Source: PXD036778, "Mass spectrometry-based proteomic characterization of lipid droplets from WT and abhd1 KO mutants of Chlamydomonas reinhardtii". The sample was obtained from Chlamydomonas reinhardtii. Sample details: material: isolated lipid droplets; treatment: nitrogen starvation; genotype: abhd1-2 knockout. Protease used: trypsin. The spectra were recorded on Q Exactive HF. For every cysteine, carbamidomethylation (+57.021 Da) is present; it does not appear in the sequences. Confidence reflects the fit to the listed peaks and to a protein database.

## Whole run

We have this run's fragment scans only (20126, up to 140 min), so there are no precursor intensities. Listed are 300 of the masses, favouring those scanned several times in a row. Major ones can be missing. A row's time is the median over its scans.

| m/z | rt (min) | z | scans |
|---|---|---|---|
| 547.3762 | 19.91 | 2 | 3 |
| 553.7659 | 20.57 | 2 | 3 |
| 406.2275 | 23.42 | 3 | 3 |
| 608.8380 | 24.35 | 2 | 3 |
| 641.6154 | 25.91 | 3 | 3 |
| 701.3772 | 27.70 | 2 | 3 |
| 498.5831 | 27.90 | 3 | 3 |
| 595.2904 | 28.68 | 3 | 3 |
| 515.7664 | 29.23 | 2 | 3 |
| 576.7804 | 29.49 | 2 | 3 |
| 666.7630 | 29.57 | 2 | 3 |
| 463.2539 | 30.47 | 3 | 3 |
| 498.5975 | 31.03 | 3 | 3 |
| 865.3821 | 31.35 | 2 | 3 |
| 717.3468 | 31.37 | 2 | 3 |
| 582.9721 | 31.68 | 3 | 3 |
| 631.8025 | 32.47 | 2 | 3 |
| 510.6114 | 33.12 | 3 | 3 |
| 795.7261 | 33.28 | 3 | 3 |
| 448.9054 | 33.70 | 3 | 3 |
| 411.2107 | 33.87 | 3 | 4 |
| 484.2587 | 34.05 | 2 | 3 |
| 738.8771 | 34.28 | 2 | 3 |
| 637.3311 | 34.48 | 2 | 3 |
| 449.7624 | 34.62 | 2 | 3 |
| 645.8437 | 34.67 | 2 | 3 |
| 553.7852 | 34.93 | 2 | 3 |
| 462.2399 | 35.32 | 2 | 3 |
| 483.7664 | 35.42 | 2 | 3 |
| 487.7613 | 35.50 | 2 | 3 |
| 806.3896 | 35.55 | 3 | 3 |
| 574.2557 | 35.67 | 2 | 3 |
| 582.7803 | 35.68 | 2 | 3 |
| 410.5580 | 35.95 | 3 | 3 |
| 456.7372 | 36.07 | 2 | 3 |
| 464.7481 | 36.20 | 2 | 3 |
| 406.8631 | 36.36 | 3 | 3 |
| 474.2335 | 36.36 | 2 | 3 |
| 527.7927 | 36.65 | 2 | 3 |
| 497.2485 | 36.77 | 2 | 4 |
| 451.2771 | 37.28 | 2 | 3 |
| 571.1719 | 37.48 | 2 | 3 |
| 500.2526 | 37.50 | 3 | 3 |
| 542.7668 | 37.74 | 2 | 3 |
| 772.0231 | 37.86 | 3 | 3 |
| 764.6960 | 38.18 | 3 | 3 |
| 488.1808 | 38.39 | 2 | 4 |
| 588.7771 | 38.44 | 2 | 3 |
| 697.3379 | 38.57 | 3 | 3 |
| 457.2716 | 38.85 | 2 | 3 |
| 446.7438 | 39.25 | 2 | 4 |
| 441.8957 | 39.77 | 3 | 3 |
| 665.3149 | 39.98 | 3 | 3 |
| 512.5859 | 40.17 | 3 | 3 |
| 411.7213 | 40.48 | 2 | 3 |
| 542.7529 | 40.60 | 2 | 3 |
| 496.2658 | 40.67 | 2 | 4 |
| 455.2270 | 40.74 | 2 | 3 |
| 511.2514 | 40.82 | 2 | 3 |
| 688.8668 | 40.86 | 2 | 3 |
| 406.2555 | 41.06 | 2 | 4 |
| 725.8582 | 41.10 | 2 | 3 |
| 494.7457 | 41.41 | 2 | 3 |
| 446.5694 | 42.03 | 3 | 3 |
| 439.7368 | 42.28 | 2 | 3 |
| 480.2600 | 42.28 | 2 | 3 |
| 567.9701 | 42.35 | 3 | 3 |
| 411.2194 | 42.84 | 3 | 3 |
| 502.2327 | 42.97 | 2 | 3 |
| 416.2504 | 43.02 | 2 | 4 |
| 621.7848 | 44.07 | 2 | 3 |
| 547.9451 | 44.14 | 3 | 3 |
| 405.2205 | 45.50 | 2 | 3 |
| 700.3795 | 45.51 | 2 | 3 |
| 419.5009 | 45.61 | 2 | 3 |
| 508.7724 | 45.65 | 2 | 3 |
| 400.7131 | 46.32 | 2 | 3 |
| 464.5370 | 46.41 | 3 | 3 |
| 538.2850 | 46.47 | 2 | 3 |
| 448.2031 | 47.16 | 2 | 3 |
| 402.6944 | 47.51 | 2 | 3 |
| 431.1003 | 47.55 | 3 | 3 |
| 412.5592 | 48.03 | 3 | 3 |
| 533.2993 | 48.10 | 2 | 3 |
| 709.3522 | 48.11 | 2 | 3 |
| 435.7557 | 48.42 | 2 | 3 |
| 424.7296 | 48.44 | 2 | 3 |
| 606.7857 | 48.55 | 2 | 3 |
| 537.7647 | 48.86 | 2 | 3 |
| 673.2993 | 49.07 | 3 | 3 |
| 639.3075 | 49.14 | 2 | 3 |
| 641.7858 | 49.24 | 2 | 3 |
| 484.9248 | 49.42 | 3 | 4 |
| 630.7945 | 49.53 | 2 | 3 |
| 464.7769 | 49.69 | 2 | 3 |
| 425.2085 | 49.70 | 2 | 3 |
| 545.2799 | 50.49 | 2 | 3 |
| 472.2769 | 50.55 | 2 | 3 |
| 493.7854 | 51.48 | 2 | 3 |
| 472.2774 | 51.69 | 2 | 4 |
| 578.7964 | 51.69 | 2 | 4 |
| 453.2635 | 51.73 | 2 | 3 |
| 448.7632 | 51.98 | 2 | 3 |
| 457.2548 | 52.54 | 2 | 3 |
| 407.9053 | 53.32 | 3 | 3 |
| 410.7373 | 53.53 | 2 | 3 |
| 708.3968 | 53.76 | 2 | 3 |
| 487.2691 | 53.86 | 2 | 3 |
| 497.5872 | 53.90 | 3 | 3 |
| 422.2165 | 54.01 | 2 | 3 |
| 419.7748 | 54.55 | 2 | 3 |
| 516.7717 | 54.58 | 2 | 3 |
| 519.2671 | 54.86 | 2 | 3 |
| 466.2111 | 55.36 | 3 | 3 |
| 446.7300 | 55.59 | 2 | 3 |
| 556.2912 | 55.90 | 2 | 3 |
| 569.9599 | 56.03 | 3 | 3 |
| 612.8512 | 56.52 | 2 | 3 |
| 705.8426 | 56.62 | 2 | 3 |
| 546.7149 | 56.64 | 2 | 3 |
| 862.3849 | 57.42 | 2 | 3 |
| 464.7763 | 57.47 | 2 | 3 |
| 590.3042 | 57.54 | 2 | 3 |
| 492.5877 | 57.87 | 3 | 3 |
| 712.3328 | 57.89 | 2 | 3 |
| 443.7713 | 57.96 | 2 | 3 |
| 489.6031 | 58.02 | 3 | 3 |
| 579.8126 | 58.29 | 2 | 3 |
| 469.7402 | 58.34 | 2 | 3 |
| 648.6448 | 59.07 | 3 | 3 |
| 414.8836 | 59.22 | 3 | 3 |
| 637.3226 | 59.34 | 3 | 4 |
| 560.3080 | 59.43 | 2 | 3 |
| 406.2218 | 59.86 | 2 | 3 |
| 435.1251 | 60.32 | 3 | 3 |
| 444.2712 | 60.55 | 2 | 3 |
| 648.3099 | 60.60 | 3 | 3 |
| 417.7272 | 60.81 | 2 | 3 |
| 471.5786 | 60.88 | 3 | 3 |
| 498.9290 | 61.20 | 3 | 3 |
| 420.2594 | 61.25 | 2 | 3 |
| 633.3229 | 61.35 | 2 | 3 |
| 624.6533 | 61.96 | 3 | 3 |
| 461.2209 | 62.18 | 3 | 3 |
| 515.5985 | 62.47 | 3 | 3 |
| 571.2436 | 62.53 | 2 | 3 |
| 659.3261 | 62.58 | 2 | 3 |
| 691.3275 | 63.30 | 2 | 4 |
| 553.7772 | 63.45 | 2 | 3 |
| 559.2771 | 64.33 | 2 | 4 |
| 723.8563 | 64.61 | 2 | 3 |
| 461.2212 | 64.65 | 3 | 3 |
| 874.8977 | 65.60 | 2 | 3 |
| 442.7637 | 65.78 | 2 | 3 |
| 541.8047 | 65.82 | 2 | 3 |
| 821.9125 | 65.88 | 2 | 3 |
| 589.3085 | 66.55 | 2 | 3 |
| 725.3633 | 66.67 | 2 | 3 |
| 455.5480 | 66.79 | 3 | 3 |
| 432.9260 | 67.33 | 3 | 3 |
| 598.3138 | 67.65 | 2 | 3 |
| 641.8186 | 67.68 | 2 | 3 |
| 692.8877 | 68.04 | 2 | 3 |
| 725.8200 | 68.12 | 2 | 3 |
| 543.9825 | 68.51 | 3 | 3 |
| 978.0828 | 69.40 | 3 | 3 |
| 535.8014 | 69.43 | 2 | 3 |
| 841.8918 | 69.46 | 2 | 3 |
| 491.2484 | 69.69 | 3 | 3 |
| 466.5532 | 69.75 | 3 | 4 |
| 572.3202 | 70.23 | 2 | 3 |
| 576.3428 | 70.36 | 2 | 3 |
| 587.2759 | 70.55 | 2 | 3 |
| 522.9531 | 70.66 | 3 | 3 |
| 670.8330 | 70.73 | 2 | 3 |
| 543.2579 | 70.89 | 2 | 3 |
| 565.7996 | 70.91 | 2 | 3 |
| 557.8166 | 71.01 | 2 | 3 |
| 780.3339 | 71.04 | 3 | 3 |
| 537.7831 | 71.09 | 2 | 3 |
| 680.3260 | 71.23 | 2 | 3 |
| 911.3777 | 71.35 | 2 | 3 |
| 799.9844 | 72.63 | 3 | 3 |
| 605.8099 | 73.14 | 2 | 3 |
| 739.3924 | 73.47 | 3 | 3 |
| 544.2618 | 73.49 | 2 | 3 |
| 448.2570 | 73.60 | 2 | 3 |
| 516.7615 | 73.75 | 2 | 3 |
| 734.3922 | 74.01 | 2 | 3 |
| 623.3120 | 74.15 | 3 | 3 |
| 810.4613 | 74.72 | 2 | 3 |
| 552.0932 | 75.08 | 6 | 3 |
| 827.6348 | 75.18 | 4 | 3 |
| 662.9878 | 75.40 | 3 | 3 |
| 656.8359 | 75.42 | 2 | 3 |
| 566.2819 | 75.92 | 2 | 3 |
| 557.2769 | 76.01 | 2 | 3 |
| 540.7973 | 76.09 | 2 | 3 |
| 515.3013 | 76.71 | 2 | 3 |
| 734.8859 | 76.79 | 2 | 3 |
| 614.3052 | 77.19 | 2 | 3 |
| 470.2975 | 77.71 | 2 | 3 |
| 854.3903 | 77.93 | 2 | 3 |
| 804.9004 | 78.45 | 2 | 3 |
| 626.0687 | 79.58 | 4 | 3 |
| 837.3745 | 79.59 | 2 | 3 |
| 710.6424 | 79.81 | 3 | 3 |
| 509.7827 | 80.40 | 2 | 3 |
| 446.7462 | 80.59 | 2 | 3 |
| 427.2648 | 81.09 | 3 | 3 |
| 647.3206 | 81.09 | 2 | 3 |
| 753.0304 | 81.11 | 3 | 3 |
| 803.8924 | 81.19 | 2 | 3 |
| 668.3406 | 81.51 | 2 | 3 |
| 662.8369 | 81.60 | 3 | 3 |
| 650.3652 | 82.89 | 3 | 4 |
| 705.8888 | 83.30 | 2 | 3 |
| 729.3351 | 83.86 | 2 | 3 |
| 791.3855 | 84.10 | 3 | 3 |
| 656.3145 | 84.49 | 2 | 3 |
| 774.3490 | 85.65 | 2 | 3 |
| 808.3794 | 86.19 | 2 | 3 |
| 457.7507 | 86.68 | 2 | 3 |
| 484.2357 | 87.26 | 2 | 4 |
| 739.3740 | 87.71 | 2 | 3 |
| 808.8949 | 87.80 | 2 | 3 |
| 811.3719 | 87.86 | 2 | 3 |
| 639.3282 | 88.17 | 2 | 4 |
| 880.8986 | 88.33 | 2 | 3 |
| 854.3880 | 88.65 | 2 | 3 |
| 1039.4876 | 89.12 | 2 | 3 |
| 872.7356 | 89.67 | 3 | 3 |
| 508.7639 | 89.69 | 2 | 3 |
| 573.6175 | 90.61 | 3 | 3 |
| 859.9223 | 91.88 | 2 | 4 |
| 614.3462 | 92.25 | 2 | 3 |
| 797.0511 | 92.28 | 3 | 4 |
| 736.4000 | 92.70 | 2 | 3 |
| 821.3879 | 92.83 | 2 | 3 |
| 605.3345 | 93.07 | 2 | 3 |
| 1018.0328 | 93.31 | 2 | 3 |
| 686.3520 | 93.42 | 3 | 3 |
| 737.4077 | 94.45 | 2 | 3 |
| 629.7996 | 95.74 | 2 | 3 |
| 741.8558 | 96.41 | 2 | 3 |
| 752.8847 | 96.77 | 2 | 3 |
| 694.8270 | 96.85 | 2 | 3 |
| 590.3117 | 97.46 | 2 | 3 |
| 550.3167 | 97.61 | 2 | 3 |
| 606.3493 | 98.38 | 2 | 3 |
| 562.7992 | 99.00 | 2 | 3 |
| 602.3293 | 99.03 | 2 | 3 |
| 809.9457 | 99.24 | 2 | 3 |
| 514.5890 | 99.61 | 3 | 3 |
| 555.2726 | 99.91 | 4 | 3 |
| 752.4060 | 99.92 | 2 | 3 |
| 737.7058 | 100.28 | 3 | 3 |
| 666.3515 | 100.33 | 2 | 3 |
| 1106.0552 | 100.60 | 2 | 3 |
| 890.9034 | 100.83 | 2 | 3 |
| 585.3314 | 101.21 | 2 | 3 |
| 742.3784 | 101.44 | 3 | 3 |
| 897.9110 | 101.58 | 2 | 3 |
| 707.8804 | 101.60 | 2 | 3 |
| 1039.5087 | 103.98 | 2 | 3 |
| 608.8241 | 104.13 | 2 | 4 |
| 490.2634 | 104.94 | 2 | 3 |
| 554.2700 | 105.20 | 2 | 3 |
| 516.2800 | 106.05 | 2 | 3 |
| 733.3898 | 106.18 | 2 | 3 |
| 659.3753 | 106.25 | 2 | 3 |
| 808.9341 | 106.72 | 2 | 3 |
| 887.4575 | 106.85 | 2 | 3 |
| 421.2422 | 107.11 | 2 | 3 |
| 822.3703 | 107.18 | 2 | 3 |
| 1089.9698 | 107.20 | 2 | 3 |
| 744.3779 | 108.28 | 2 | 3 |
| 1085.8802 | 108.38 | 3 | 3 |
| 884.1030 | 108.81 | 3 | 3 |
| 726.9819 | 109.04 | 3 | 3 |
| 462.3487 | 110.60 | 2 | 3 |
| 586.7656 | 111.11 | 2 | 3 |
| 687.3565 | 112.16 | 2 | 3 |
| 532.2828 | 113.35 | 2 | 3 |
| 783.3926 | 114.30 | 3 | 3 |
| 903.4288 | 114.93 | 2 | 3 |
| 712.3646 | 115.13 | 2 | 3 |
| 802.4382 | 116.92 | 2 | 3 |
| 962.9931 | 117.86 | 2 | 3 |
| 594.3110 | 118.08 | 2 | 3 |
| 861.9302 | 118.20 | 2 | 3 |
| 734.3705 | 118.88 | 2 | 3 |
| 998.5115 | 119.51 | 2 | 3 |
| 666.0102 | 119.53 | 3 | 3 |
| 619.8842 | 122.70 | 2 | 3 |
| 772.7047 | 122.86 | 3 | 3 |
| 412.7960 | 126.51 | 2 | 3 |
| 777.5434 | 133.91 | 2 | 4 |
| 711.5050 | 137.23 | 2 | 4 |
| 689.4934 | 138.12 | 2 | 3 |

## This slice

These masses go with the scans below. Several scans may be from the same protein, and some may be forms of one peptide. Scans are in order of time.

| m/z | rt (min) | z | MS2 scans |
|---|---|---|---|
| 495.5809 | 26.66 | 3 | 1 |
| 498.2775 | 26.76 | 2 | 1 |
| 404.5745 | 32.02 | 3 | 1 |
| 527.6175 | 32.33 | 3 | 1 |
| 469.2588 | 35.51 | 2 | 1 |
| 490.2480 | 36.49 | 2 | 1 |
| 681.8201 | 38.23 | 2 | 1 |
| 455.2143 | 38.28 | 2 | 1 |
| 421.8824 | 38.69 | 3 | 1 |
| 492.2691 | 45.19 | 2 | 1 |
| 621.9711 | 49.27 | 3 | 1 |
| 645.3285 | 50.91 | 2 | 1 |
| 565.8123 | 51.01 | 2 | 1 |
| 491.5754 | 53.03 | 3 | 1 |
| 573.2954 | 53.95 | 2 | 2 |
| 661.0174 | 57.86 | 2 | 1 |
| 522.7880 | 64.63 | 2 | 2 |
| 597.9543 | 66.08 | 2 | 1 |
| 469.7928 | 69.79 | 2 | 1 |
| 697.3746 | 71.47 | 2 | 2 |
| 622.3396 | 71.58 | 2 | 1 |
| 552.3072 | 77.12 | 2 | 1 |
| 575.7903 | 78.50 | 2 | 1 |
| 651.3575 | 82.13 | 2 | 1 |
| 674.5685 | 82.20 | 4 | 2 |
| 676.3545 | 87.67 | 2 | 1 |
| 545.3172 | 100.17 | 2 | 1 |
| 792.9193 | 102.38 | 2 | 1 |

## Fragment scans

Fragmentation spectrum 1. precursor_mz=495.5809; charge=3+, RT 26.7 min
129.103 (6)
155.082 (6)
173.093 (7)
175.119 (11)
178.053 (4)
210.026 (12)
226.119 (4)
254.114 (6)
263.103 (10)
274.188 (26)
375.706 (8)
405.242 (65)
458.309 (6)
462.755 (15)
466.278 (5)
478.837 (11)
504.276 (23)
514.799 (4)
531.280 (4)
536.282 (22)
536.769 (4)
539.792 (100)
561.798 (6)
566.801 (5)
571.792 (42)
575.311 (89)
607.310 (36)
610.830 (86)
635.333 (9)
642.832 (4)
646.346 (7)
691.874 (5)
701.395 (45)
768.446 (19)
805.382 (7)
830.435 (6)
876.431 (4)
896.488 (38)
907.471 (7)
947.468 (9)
Candidates:
#1 EAAAAM[+15.9949]DLRHEVR	99%
From: Alpha-1,3/1,6-mannosyltransferase ALG2 (CHLRE_02g095147v5, A0A2K3E1V4)
Ions assigned: a2 (173.093) | y1 (175.119) | b3-H2O (254.114) | y2 (274.188) | y6++ (405.242) | y7++ (462.755) | y9-CH4SO++ (539.792) | y9++ (571.792) | y10-CH4SO++ (575.311) | y10++ (607.310) | y11-CH4SO++ (610.830) | y11++ (642.832) | y7-NH3 (907.471)

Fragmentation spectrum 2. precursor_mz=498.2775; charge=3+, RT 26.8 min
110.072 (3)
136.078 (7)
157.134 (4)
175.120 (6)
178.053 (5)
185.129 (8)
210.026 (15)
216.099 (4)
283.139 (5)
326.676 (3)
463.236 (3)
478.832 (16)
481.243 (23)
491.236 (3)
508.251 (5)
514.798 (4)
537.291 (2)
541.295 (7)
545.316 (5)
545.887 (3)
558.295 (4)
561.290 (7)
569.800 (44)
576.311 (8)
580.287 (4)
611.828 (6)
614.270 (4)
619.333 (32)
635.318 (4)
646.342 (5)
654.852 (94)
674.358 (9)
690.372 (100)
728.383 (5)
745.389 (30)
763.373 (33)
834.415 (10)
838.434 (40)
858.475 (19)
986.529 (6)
Candidates:
#1 IAAVGSRPIHCGVR	99%
Ions assigned: Imm-H (110.072) | a2 (157.134) | y1 (175.120) | b2 (185.129) | y4 (491.236) | y9++ (541.295) | y10-NH3++ (561.290) | y10++ (569.800) | y11++ (619.333) | y12-NH3++ (646.342) | y12++ (654.852) | y13++ (690.372) | y7 (838.434)

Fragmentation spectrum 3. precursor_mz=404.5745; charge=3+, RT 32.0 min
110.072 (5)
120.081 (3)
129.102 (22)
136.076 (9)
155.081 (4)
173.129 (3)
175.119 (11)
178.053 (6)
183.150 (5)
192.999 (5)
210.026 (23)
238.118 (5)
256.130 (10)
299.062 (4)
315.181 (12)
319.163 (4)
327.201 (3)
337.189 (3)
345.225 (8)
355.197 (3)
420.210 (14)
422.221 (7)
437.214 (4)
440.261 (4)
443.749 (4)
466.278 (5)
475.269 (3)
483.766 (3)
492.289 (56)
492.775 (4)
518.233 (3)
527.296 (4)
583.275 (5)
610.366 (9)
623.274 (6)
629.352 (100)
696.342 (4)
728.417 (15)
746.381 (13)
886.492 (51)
Candidates:
#1 KVPGTVHFVAR at M+1	99%
From: Thioredoxin domain-containing protein (CHLRE_02g104350v5, A0A2K3E2I4)
Ions assigned: Imm-H (110.072) | Imm-F (120.081) | int PG (155.081) | y1 (175.119) | int PGT-H2O (238.118) | int PGT (256.130) | y5++ (315.181) | y3 (345.225) | int VPGT (355.197) | y8++ (443.749) | y4-NH3 (475.269) | y9-NH3++ (483.766) | y4 (492.289) | y5 (629.352) | y6 (728.417) | y8 (886.492)

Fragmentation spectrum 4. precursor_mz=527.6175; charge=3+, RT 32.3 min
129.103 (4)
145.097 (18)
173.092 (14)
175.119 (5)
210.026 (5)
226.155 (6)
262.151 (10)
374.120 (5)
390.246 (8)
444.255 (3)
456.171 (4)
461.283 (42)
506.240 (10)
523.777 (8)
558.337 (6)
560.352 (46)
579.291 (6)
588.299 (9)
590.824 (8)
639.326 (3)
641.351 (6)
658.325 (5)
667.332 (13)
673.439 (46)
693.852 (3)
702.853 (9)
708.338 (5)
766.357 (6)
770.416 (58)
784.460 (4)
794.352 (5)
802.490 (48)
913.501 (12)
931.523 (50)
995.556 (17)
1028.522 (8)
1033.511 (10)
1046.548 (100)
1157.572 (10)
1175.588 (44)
Candidates:
#1 EAVTGGAPKPDAAAVAR	90%
From: Serine incorporator (CHLRE_09g412803v5, A0A2K3DFS8)
Ions assigned: a2 (173.092) | y1 (175.119) | y6 (558.337) | y13++ (590.824) | y14++ (641.351) | y8 (770.416) | y10 (995.556)

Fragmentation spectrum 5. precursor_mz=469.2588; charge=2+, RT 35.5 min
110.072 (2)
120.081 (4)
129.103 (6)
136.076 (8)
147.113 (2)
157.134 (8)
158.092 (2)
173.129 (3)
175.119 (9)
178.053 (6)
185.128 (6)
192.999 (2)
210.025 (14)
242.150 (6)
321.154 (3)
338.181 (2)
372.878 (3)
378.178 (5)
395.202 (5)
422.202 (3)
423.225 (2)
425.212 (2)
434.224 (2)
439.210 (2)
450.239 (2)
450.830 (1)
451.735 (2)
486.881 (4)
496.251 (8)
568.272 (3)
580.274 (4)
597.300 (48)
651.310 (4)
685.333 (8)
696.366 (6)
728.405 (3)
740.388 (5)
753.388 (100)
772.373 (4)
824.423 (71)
Candidates:
#1 LAGVTTGYR	99%
From: Uncharacterized protein (CHLRE_06g308750v5, A0A2K3DRI3)
Ions assigned: Imm-Y (136.076) | a2 (157.134) | y1-NH3 (158.092) | y1 (175.119) | b2 (185.128) | b3 (242.150) | y2-NH3 (321.154) | y2 (338.181) | y3-NH3 (378.178) | y3 (395.202) | y4 (496.251) | y5-NH3 (580.274) | y5 (597.300) | y6 (696.366) | y7 (753.388) | y8 (824.423)

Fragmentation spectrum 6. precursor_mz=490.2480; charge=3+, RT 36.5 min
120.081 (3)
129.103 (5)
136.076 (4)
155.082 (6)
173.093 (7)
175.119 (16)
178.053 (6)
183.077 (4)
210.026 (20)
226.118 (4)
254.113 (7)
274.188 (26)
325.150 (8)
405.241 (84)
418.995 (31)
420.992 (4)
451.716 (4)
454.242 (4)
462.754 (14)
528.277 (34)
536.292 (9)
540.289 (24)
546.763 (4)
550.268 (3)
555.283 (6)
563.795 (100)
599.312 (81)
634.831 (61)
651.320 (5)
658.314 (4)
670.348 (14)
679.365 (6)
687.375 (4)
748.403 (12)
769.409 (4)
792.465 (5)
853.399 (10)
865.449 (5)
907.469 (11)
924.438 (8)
Relative to scan 1, the neutral mass is about 16.00 Da lighter. Shared peaks include that scan's y1, y2, y6++ and y7++. Moved by the same mass, divided by the ion's charge: scan 1's y9++ to 563.795, y10++ to 599.312, y11++ to 634.831.
Candidates:
#1 EAAAAMDLRHEVR	99%
From: Alpha-1,3/1,6-mannosyltransferase ALG2 (CHLRE_02g095147v5, A0A2K3E1V4)
Ions assigned: a2 (173.093) | y1 (175.119) | b2-H2O (183.077) | b3-H2O (254.113) | y2 (274.188) | b4-H2O (325.150) | y6++ (405.241) | y7-NH3++ (454.242) | y7++ (462.754) | y8++ (528.277) | int LRHE (536.292) | y4 (540.289) | y9-NH3++ (555.283) | y9++ (563.795) | y10++ (599.312) | y11++ (634.831) | y12++ (670.348) | y5-NH3 (679.365) | y7-NH3 (907.469)

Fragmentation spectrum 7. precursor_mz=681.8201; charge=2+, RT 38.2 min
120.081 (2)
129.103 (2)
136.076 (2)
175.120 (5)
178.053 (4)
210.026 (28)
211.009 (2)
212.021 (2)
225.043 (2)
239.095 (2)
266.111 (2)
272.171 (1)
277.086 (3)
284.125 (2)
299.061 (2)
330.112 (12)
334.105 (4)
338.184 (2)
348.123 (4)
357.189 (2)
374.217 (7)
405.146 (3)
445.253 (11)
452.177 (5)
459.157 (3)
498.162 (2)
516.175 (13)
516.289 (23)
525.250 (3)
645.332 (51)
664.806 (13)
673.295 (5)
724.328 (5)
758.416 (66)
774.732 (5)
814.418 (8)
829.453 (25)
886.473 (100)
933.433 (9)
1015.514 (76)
Candidates:
#1 EAM[+15.9949]EGALEAAAQR	99%
From: Uncharacterized protein (CHLRE_13g584850v5, A8HUC9)
Ions assigned: y1 (175.120) | int M[+15.9949]E (277.086) | b3-CH4SO (284.125) | b3-H2O (330.112) | int M[+15.9949]EG (334.105) | b3 (348.123) | y3-NH3 (357.189) | y3 (374.217) | int AM[+15.9949]EG (405.146) | y4 (445.253) | b4-H2O (459.157) | b5-H2O (516.175) | y5 (516.289) | y6 (645.332) | y7 (758.416) | y8 (829.453) | y9 (886.473) | y10 (1015.514)

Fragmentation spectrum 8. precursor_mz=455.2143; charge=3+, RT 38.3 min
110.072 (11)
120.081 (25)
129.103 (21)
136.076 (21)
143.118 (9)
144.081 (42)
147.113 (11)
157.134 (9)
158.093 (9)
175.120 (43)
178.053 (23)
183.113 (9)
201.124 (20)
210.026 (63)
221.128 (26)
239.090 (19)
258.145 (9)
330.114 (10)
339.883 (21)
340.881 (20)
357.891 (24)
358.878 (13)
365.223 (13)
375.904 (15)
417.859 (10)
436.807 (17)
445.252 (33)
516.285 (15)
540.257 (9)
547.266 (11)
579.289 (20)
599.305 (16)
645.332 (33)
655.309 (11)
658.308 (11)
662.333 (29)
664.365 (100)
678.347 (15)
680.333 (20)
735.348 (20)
Candidates:
#1 EAM[+15.9949]EGALEAAAQR at M+1	75%
#2 none of these	25%
From: Uncharacterized protein (CHLRE_13g584850v5, A8HUC9), if the peptide is right
Ions assigned: y1-NH3 (158.093) | y1 (175.120) | b3-H2O (330.114) | y4 (445.252) | y5 (516.285) | y6 (645.332)

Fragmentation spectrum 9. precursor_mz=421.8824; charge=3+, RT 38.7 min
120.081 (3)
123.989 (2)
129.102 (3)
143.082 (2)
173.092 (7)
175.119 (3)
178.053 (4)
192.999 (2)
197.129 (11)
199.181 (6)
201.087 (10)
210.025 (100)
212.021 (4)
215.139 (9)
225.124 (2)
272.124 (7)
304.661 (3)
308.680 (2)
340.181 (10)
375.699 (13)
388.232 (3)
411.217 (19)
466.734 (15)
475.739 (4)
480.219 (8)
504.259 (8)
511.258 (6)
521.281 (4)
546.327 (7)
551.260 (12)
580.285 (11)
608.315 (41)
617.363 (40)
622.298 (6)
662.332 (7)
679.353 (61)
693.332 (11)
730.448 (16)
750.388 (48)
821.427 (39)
Candidates:
#1 ELAEAAASW[+31.9898]RK	90%
From: Alpha-1,3/1,6-mannosyltransferase ALG2 (CHLRE_02g095147v5, A0A2K3E1V4)
Ions assigned: y1-H2O (129.102) | int AA (143.082) | int AE-CO (173.092) | int AE (201.087) | a2 (215.139) | b2-H2O (225.124) | int AEA (272.124) | y4++ (304.661) | y5++ (340.181) | y6++ (375.699) | y7++ (411.217) | y8-H2O++ (466.734) | y8++ (475.739) | y3-NH3 (504.259) | y9++ (511.258) | y3 (521.281) | y4 (608.315) | y5-NH3 (662.332) | y5 (679.353) | y6 (750.388) | y7 (821.427)

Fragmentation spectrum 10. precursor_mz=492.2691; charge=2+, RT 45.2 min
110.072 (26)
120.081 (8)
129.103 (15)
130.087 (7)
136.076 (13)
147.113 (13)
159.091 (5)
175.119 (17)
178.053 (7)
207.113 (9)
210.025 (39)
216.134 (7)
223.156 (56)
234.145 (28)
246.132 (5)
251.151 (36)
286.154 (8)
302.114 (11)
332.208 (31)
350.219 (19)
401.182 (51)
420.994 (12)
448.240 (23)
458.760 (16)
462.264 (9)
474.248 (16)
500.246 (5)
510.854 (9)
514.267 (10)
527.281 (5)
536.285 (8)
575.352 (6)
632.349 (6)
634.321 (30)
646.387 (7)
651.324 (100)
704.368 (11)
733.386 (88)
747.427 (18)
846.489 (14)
Candidates:
#1 HIVWDVSK	99%
From: Uncharacterized protein (CHLRE_01g020350v5, A8HPU2)
Ions assigned: Imm-H (110.072) | y1-H2O (129.103) | y1-NH3 (130.087) | y1 (147.113) | Imm-W (159.091) | y2-H2O (216.134) | a2 (223.156) | y2 (234.145) | b2 (251.151) | int VW (286.154) | int WD (302.114) | b3-H2O (332.208) | b3 (350.219) | int VWD (401.182) | y4 (448.240) | int VWDV (500.246) | int IVWD (514.267) | y5 (634.321) | b5 (651.324) | y6 (733.386)

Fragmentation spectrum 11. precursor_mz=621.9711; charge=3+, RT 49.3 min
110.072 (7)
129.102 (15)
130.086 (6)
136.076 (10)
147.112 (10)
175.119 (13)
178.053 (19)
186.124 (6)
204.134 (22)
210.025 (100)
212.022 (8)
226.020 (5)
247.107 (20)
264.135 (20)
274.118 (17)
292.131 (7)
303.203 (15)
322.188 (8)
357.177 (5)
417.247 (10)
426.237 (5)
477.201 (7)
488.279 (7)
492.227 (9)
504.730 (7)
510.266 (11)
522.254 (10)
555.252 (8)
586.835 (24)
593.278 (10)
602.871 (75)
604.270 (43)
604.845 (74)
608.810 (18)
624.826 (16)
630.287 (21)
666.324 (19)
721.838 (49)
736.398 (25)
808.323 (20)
Candidates:
#1 QYIQDASGHQTFANVGK	99%
From: Uncharacterized protein (CHLRE_03g206750v5, A0A2K3DYY4)
Ions assigned: Imm-H (110.072) | y1-H2O (129.102) | y1-NH3 (130.086) | Imm-Y (136.076) | y1 (147.112) | y2-H2O (186.124) | y2 (204.134) | a2 (264.135) | b2-H2O (274.118) | b2 (292.131) | y3 (303.203) | int IQD (357.177) | y4 (417.247) | y5 (488.279) | y12++ (608.810) | b5-H2O (630.287) | y13++ (666.324) | y14-NH3++ (721.838) | y7 (736.398)

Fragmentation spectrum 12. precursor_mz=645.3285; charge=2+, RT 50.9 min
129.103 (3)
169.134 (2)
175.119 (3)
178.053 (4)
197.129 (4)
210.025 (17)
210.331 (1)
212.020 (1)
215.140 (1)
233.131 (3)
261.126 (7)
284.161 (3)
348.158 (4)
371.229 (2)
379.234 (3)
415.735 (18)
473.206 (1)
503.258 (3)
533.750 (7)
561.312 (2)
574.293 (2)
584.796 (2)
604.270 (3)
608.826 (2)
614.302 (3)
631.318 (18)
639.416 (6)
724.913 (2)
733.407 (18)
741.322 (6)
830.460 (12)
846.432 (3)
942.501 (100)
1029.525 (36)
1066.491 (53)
Candidates:
#1 M[+15.9949]LSPTLGAAAADR	99%
From: Major facilitator superfamily (MFS) profile domain-containing protein (CHLRE_17g722000v5, A8J6G6)
Ions assigned: y1 (175.119) | b2-CH4SO (197.129) | int TL (215.140) | a2 (233.131) | b2 (261.126) | b3-CH4SO (284.161) | b3 (348.158) | y5 (503.258) | y6 (574.293) | y7 (631.318) | y10 (942.501) | y11 (1029.525)

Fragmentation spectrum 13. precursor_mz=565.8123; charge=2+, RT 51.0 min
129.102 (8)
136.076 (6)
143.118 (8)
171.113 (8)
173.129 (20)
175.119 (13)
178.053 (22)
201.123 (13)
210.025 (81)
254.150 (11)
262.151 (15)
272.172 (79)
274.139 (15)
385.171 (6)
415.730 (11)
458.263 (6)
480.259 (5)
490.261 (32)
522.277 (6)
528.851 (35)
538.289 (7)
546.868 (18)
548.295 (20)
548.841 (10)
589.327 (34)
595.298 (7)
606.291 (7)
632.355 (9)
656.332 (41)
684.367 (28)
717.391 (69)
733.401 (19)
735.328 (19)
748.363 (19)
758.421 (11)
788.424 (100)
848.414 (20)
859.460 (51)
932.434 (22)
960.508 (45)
Candidates:
#1 GLTAAQVVESR	99%
From: Cation-transporting P-type ATPase N-terminal domain-containing protein (CHLRE_06g263950v5, A0A2K3DMX7)
Ions assigned: a2 (143.118) | b2 (171.113) | y1 (175.119) | b3-H2O (254.150) | y2 (262.151) | y4 (490.261) | y5 (589.327) | y6 (717.391) | y7 (788.424) | y8 (859.460) | y9 (960.508)

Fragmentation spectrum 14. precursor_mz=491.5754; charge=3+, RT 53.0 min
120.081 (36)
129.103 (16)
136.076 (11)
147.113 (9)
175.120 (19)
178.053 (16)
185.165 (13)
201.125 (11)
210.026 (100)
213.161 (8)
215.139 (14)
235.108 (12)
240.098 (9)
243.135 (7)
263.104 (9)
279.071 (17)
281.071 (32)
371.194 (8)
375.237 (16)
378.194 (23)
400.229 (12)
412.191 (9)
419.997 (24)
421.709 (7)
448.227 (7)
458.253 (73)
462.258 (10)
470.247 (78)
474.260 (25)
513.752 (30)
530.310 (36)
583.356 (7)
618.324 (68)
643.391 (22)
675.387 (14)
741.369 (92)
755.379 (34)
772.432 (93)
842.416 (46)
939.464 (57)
Candidates:
#1 FDIASPSHQDSLR	99%
From: ELMO domain-containing protein (CHLRE_12g557252v5, A0A2K3D5R4)
Ions assigned: Imm-F (120.081) | y1 (175.120) | a2 (235.108) | b2 (263.104) | y3 (375.237) | y6++ (378.194) | y7++ (421.709) | y9++ (513.752) | y5 (618.324) | y6 (755.379) | y7 (842.416) | y8 (939.464)

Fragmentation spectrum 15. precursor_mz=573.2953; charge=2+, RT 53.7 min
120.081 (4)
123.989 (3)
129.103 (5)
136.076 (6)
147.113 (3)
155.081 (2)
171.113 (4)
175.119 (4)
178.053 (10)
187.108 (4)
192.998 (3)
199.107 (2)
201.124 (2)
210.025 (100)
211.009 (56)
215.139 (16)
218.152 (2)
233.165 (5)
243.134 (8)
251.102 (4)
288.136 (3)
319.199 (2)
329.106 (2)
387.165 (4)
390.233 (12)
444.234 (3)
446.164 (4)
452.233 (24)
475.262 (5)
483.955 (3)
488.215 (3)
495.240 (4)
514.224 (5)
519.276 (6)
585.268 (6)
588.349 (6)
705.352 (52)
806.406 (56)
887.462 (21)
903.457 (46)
Candidates:
#1 LEPTWEAATK	98%
From: Thioredoxin domain-containing protein (CHLRE_02g104350v5, A0A2K3E2I4)
Ions assigned: y1-H2O (129.103) | y1 (147.113) | int PT-CO (171.113) | int PT (199.107) | a2 (215.139) | b2 (243.134) | int TW (288.136) | y3 (319.199) | int WEA (387.165) | y4 (390.233) | y8++ (452.233) | int TWEA (488.215) | y5 (519.276) | int PTWEA (585.268) | y6 (705.352) | y7 (806.406) | y8 (903.457)

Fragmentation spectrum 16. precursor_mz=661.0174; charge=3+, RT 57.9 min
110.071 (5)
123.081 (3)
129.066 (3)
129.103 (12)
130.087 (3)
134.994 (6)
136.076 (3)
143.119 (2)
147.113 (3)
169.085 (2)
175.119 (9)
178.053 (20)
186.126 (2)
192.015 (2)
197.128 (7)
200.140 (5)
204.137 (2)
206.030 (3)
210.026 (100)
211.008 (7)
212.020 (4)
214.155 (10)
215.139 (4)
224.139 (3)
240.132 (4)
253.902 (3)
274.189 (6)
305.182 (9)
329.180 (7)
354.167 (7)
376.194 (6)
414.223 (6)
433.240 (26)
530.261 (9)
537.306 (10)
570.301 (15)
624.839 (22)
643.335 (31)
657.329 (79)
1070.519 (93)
Candidates:
#1 QIEIAKEVGADAVSHGATGK	90%
From: argininosuccinate synthase (CHLRE_09g416050v5, A8J506)
Ions assigned: Imm-H (110.071) | int GA (129.066) | y1-H2O (129.103) | y1-NH3 (130.087) | y1 (147.113) | y2-H2O (186.126) | int AK (200.140) | y2 (204.137) | a2 (214.155) | b2-H2O (224.139) | y3 (305.182) | int AKE (329.180) | b3-NH3 (354.167) | y9++ (414.223) | y5 (433.240) | b5-H2O (537.306) | y6 (570.301) | y7 (657.329) | y12 (1070.519)

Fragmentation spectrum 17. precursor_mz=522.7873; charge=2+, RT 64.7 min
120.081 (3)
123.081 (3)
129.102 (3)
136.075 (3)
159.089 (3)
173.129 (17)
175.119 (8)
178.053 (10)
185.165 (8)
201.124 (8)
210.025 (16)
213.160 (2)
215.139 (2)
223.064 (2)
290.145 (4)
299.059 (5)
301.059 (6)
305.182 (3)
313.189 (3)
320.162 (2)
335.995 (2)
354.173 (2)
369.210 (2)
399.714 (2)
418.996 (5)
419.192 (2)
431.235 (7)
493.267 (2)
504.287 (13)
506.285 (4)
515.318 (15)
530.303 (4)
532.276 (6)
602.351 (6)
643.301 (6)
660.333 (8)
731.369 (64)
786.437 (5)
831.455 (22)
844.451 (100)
Candidates:
#1 TVLAQLEDR	99%
From: ABC1 atypical kinase-like domain-containing protein (CHLRE_03g150600v5, A0A2K3DVN1)
Ions assigned: a2 (173.129) | y1 (175.119) | int VL-CO (185.165) | b2 (201.124) | int VL (213.160) | y2 (290.145) | int LAQ (313.189) | y3 (419.192) | y4 (532.276) | y5-NH3 (643.301) | y5 (660.333) | y6 (731.369) | y7 (844.451)

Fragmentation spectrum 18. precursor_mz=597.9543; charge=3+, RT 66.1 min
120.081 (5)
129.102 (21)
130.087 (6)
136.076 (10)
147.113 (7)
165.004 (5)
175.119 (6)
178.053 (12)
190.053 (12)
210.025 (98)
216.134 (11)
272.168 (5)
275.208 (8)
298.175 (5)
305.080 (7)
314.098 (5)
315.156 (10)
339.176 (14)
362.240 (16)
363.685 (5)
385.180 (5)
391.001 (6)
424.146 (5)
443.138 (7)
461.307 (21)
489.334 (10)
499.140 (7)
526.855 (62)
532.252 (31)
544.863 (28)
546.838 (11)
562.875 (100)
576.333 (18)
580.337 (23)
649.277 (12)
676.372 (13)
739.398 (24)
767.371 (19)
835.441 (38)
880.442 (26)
Candidates:
#1 [+42.0106]-M[+15.9949]DFKSISGEYDVSKK	99%
From: Uncharacterized protein (CHLRE_01g002500v5, A0A2K3E4T1)
Ions assigned: Imm-F (120.081) | y1-H2O (129.102) | y1-NH3 (130.087) | Imm-Y (136.076) | y1 (147.113) | b1 (190.053) | y2 (275.208) | b2 (305.080) | y3 (362.240) | y4 (461.307) | y5 (576.333) | y6 (739.398)

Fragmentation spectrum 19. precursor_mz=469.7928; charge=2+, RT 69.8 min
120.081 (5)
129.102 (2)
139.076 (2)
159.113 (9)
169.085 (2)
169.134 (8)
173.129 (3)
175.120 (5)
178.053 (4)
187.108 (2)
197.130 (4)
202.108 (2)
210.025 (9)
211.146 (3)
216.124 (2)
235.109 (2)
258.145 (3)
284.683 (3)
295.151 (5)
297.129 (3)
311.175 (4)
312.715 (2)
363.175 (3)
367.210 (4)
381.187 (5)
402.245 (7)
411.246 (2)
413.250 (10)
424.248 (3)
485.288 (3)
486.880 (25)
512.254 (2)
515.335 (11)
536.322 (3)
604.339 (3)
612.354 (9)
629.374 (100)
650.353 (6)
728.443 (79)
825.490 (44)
Candidates:
#1 LPVNLINR	99%
From: DUF676 domain-containing protein (CHLRE_14g615600v5, A0A2K3CXK5)
Ions assigned: int PV-CO (169.134) | y1 (175.120) | int PV (197.130) | b2 (211.146) | int PVN (311.175) | y3 (402.245) | y7++ (413.250) | b4 (424.248) | y4 (515.335) | y5-NH3 (612.354) | y5 (629.374) | y6 (728.443) | y7 (825.490)

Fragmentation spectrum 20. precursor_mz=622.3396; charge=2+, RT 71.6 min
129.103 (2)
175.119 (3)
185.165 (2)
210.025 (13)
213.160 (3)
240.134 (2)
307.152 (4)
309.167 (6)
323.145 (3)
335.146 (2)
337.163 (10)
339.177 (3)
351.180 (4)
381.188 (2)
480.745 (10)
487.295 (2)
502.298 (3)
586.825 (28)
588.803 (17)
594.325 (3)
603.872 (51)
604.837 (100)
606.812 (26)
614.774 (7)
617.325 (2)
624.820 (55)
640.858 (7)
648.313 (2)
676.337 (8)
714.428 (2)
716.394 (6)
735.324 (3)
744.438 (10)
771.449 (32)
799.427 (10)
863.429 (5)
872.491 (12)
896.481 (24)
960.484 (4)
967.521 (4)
Candidates:
#1 VIAPM[+15.9949]VDVEVR	90%
From: ATPase ARSA1 (ARSA1, A8JGB0)
Ions assigned: y1 (175.119) | a2 (185.165) | b2 (213.160) | y5++ (309.167) | y8++ (480.745) | y4 (502.298) | y5 (617.325) | y6 (716.394) | y7-CH4SO (799.427) | y7 (863.429) | y8-CH4SO (896.481) | y8 (960.484) | y9-CH4SO (967.521)

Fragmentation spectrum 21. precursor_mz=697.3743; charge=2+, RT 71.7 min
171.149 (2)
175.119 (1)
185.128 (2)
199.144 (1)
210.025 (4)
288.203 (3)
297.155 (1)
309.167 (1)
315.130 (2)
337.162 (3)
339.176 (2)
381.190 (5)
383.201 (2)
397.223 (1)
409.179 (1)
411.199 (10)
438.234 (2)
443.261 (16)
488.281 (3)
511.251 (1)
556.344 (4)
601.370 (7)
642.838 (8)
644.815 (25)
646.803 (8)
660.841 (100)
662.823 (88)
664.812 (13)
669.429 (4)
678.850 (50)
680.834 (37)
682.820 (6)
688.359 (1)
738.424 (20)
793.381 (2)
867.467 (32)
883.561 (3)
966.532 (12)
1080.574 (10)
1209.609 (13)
Candidates:
#1 LAENVEHLAELR	99%
From: Alpha-1,3/1,6-mannosyltransferase ALG2 (CHLRE_02g095147v5, A0A2K3E1V4)
Ions assigned: y1 (175.119) | b2 (185.128) | y2 (288.203) | int AEN (315.130) | y4 (488.281) | y5 (601.370) | y6 (738.424) | b7 (793.381) | y7 (867.467) | y8 (966.532) | y9 (1080.574) | y10 (1209.609)

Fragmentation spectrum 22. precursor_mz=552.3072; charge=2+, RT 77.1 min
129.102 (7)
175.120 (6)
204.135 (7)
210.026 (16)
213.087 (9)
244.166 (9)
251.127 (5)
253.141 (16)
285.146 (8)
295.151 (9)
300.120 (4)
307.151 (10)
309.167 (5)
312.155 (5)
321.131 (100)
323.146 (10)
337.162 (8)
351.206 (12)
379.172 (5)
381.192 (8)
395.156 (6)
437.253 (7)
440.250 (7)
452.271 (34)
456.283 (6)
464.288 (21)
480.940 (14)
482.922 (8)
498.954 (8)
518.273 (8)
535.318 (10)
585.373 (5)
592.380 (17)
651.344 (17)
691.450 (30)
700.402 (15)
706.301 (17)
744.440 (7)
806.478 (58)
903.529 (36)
Candidates:
#1 [+42.0106]-ASPDVKLFGK	99%
From: Small ribosomal subunit protein uS7 domain-containing protein (CHLRE_06g290950v5, A0A2K3DQA6)
Ions assigned: y1-H2O (129.102) | y2 (204.135) | int SPD (300.120) | b6-NH3++ (312.155) | y3 (351.206) | b4-H2O (395.156) | int PDVK (440.250) | y8++ (452.271) | int DVKL (456.283) | y4 (464.288) | y5 (592.380) | y6 (691.450) | int PDVKLF (700.402) | y7 (806.478) | y8 (903.529)

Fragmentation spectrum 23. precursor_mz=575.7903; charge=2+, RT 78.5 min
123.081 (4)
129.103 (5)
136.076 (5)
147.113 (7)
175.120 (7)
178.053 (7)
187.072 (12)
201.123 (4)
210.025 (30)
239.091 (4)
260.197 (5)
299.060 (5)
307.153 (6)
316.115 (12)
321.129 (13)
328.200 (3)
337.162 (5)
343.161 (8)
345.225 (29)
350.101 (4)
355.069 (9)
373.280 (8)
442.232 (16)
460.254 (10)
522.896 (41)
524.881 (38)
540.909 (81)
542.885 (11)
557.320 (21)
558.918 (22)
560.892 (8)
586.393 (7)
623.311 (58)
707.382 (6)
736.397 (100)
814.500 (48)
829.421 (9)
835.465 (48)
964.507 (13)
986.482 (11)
Candidates:
#1 GEEVLYDLGR	99%
From: AB hydrolase-1 domain-containing protein (CHLRE_12g489200v5, A0A2K3D289)
Ions assigned: Imm-Y (136.076) | y1 (175.120) | b2 (187.072) | b3 (316.115) | y3-NH3 (328.200) | y3 (345.225) | y4 (460.254) | y5 (623.311) | y6 (736.397) | y7 (835.465) | y8 (964.507)

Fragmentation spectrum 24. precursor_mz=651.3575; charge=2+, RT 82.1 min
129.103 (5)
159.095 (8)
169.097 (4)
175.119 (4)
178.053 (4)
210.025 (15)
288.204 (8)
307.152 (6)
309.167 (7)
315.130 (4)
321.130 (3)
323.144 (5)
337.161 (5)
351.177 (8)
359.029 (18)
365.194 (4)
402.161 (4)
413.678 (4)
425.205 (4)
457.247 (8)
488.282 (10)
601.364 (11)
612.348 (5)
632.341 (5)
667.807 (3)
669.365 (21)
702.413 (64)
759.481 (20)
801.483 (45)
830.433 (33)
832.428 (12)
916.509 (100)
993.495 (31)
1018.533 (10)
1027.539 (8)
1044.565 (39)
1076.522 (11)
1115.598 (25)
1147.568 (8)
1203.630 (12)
Candidates:
#1 VSAQDVTLAELR	99%
From: DUF1421 domain-containing protein (CHLRE_13g590650v5, A0A2K3D123)
Ions assigned: b2-H2O (169.097) | y1 (175.119) | y2 (288.204) | int AQD (315.130) | int SAQD (402.161) | y4 (488.282) | y5 (601.364) | y6 (702.413) | y7 (801.483) | y8 (916.509) | y9-NH3 (1027.539) | y9 (1044.565) | y10 (1115.598)

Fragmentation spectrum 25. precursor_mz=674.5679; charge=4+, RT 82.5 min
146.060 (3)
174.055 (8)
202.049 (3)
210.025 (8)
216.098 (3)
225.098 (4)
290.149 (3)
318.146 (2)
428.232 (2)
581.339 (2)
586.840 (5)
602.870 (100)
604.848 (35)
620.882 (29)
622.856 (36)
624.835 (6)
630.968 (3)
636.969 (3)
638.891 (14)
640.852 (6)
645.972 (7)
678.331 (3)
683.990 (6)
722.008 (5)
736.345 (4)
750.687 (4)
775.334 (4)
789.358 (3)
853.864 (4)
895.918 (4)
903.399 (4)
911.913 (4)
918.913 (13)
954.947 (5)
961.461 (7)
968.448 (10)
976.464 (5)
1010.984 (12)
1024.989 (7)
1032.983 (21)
Candidates: not identified

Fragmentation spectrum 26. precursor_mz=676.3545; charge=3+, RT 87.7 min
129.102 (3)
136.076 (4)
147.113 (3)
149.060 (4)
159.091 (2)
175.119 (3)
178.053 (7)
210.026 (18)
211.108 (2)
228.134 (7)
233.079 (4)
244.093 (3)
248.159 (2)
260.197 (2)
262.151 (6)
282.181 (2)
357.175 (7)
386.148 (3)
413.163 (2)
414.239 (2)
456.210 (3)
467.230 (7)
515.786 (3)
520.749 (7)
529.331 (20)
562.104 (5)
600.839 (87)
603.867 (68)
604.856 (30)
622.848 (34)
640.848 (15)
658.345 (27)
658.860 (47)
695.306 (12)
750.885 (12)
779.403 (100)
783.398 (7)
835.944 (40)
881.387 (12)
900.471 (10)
Candidates:
#1 LNELGGQN[+0.9840]GIGRVDLVESR	99%
From: argininosuccinate synthase (CHLRE_09g416050v5, A8J506)
Ions assigned: y1 (175.119) | b2-NH3 (211.108) | b2 (228.134) | int NE (244.093) | y2 (262.151) | b3 (357.175) | y9++ (515.786) | y11++ (600.839) | y12++ (658.345) | y14++ (750.885) | y15++ (779.403) | y16++ (835.944) | y17++ (900.471)

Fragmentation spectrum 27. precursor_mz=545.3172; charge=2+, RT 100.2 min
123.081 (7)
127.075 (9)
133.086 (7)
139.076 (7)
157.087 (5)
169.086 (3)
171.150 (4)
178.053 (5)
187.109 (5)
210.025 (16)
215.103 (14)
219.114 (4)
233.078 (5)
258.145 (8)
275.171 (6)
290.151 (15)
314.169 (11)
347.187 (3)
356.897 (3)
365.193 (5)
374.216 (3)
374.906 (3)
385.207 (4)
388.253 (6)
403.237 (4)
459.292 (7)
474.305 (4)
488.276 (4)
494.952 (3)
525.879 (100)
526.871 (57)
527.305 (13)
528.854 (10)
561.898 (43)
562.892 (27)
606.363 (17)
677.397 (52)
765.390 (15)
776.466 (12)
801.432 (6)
Candidates:
#1 VDVVAFALQK	99%
From: Rhodanese domain-containing protein (CHLRE_06g271200v5, A0A2K3DNE4)
Ions assigned: a2 (187.109) | b2 (215.103) | y2-NH3 (258.145) | y2 (275.171) | int AFA (290.151) | b3 (314.169) | int DVVA (385.207) | y3 (388.253) | int AFAL (403.237) | y4 (459.292) | y5 (606.363) | y6 (677.397) | y7 (776.466)

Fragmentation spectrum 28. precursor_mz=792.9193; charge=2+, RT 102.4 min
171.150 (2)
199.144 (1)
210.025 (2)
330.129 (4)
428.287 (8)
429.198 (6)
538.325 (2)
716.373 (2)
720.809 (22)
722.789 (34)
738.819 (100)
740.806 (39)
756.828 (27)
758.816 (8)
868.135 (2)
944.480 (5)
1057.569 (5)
Candidates:
#1 VVDDVIDLCQPLAK	90%
From: histidine kinase (CHLRE_02g074150v5, A0A2K3E007)
Ions assigned: a2 (171.150) | b2 (199.144) | y4 (428.287) | b4 (429.198) | y6 (716.373) | y8 (944.480) | y9 (1057.569)

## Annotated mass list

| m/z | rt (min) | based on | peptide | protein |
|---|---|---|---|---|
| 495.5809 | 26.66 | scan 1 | EAAAAM[+15.9949]DLRHEVR | Alpha-1,3/1,6-mannosyltransferase ALG2 (A0A2K3E1V4) |
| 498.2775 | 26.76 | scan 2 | IAAVGSRPIHCGVR | - |
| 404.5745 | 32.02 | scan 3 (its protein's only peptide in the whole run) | KVPGTVHFVAR at M+1 | Thioredoxin domain-containing protein (A0A2K3E2I4) (rests on one peptide) |
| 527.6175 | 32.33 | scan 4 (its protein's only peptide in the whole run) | EAVTGGAPKPDAAAVAR | Serine incorporator (A0A2K3DFS8) (rests on one peptide) |
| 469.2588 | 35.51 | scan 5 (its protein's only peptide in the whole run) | LAGVTTGYR | Uncharacterized protein (A0A2K3DRI3) (rests on one peptide) |
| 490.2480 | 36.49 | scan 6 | EAAAAMDLRHEVR | Alpha-1,3/1,6-mannosyltransferase ALG2 (A0A2K3E1V4) |
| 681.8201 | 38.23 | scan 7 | EAM[+15.9949]EGALEAAAQR | Uncharacterized protein (A8HUC9) |
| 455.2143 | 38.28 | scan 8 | EAM[+15.9949]EGALEAAAQR at M+1 (uncertain) | Uncharacterized protein (A8HUC9), if the peptide is right |
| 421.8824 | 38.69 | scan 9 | ELAEAAASW[+31.9898]RK | Alpha-1,3/1,6-mannosyltransferase ALG2 (A0A2K3E1V4) |
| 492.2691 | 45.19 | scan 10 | HIVWDVSK | Uncharacterized protein (A8HPU2) |
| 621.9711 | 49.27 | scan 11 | QYIQDASGHQTFANVGK | Uncharacterized protein (A0A2K3DYY4) |
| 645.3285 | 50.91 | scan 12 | M[+15.9949]LSPTLGAAAADR | Major facilitator superfamily (MFS) profile domain-containing protein (A8J6G6) |
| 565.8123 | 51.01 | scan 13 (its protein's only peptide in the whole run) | GLTAAQVVESR | Cation-transporting P-type ATPase N-terminal domain-containing protein (A0A2K3DMX7) (rests on one peptide) |
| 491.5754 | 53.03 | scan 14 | FDIASPSHQDSLR | ELMO domain-containing protein (A0A2K3D5R4) |
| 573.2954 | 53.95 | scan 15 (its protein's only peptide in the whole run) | LEPTWEAATK | Thioredoxin domain-containing protein (A0A2K3E2I4) (rests on one peptide) |
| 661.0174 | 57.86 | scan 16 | QIEIAKEVGADAVSHGATGK | argininosuccinate synthase (A8J506) |
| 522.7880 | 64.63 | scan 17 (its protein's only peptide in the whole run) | TVLAQLEDR | ABC1 atypical kinase-like domain-containing protein (A0A2K3DVN1) (rests on one peptide) |
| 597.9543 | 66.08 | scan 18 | [+42.0106]-M[+15.9949]DFKSISGEYDVSKK | Uncharacterized protein (A0A2K3E4T1) |
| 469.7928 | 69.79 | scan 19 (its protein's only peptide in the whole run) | LPVNLINR | DUF676 domain-containing protein (A0A2K3CXK5) (rests on one peptide) |
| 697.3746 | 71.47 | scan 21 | LAENVEHLAELR | Alpha-1,3/1,6-mannosyltransferase ALG2 (A0A2K3E1V4) |
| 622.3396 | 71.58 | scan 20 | VIAPM[+15.9949]VDVEVR | ARSA1 |
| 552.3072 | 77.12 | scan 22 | [+42.0106]-ASPDVKLFGK | Small ribosomal subunit protein uS7 domain-containing protein (A0A2K3DQA6) |
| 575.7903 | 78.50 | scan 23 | GEEVLYDLGR | AB hydrolase-1 domain-containing protein (A0A2K3D289) |
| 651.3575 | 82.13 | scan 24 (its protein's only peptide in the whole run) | VSAQDVTLAELR | DUF1421 domain-containing protein (A0A2K3D123) (rests on one peptide) |
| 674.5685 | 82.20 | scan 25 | unassigned | - |
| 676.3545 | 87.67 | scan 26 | LNELGGQN[+0.9840]GIGRVDLVESR | argininosuccinate synthase (A8J506) |
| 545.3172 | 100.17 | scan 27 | VDVVAFALQK | Rhodanese domain-containing protein (A0A2K3DNE4) |
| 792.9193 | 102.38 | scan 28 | VVDDVIDLCQPLAK | histidine kinase (A0A2K3E007) |

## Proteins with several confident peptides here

- Scans 1, 6, 9 and 21: 3 peptides of Alpha-1,3/1,6-mannosyltransferase ALG2 (CHLRE_02g095147v5, A0A2K3E1V4). These scans cover residues 211-221 and 299-323 of its 471 residues.
- Scans 3 and 15: 2 peptides of Thioredoxin domain-containing protein (CHLRE_02g104350v5, A0A2K3E2I4). These scans cover residues 182-191 and 299-309 of its 476 residues.
- Scans 16 and 26: 2 peptides of argininosuccinate synthase (CHLRE_09g416050v5, A8J506). These scans cover residues 139-158 and 284-302 of its 441 residues.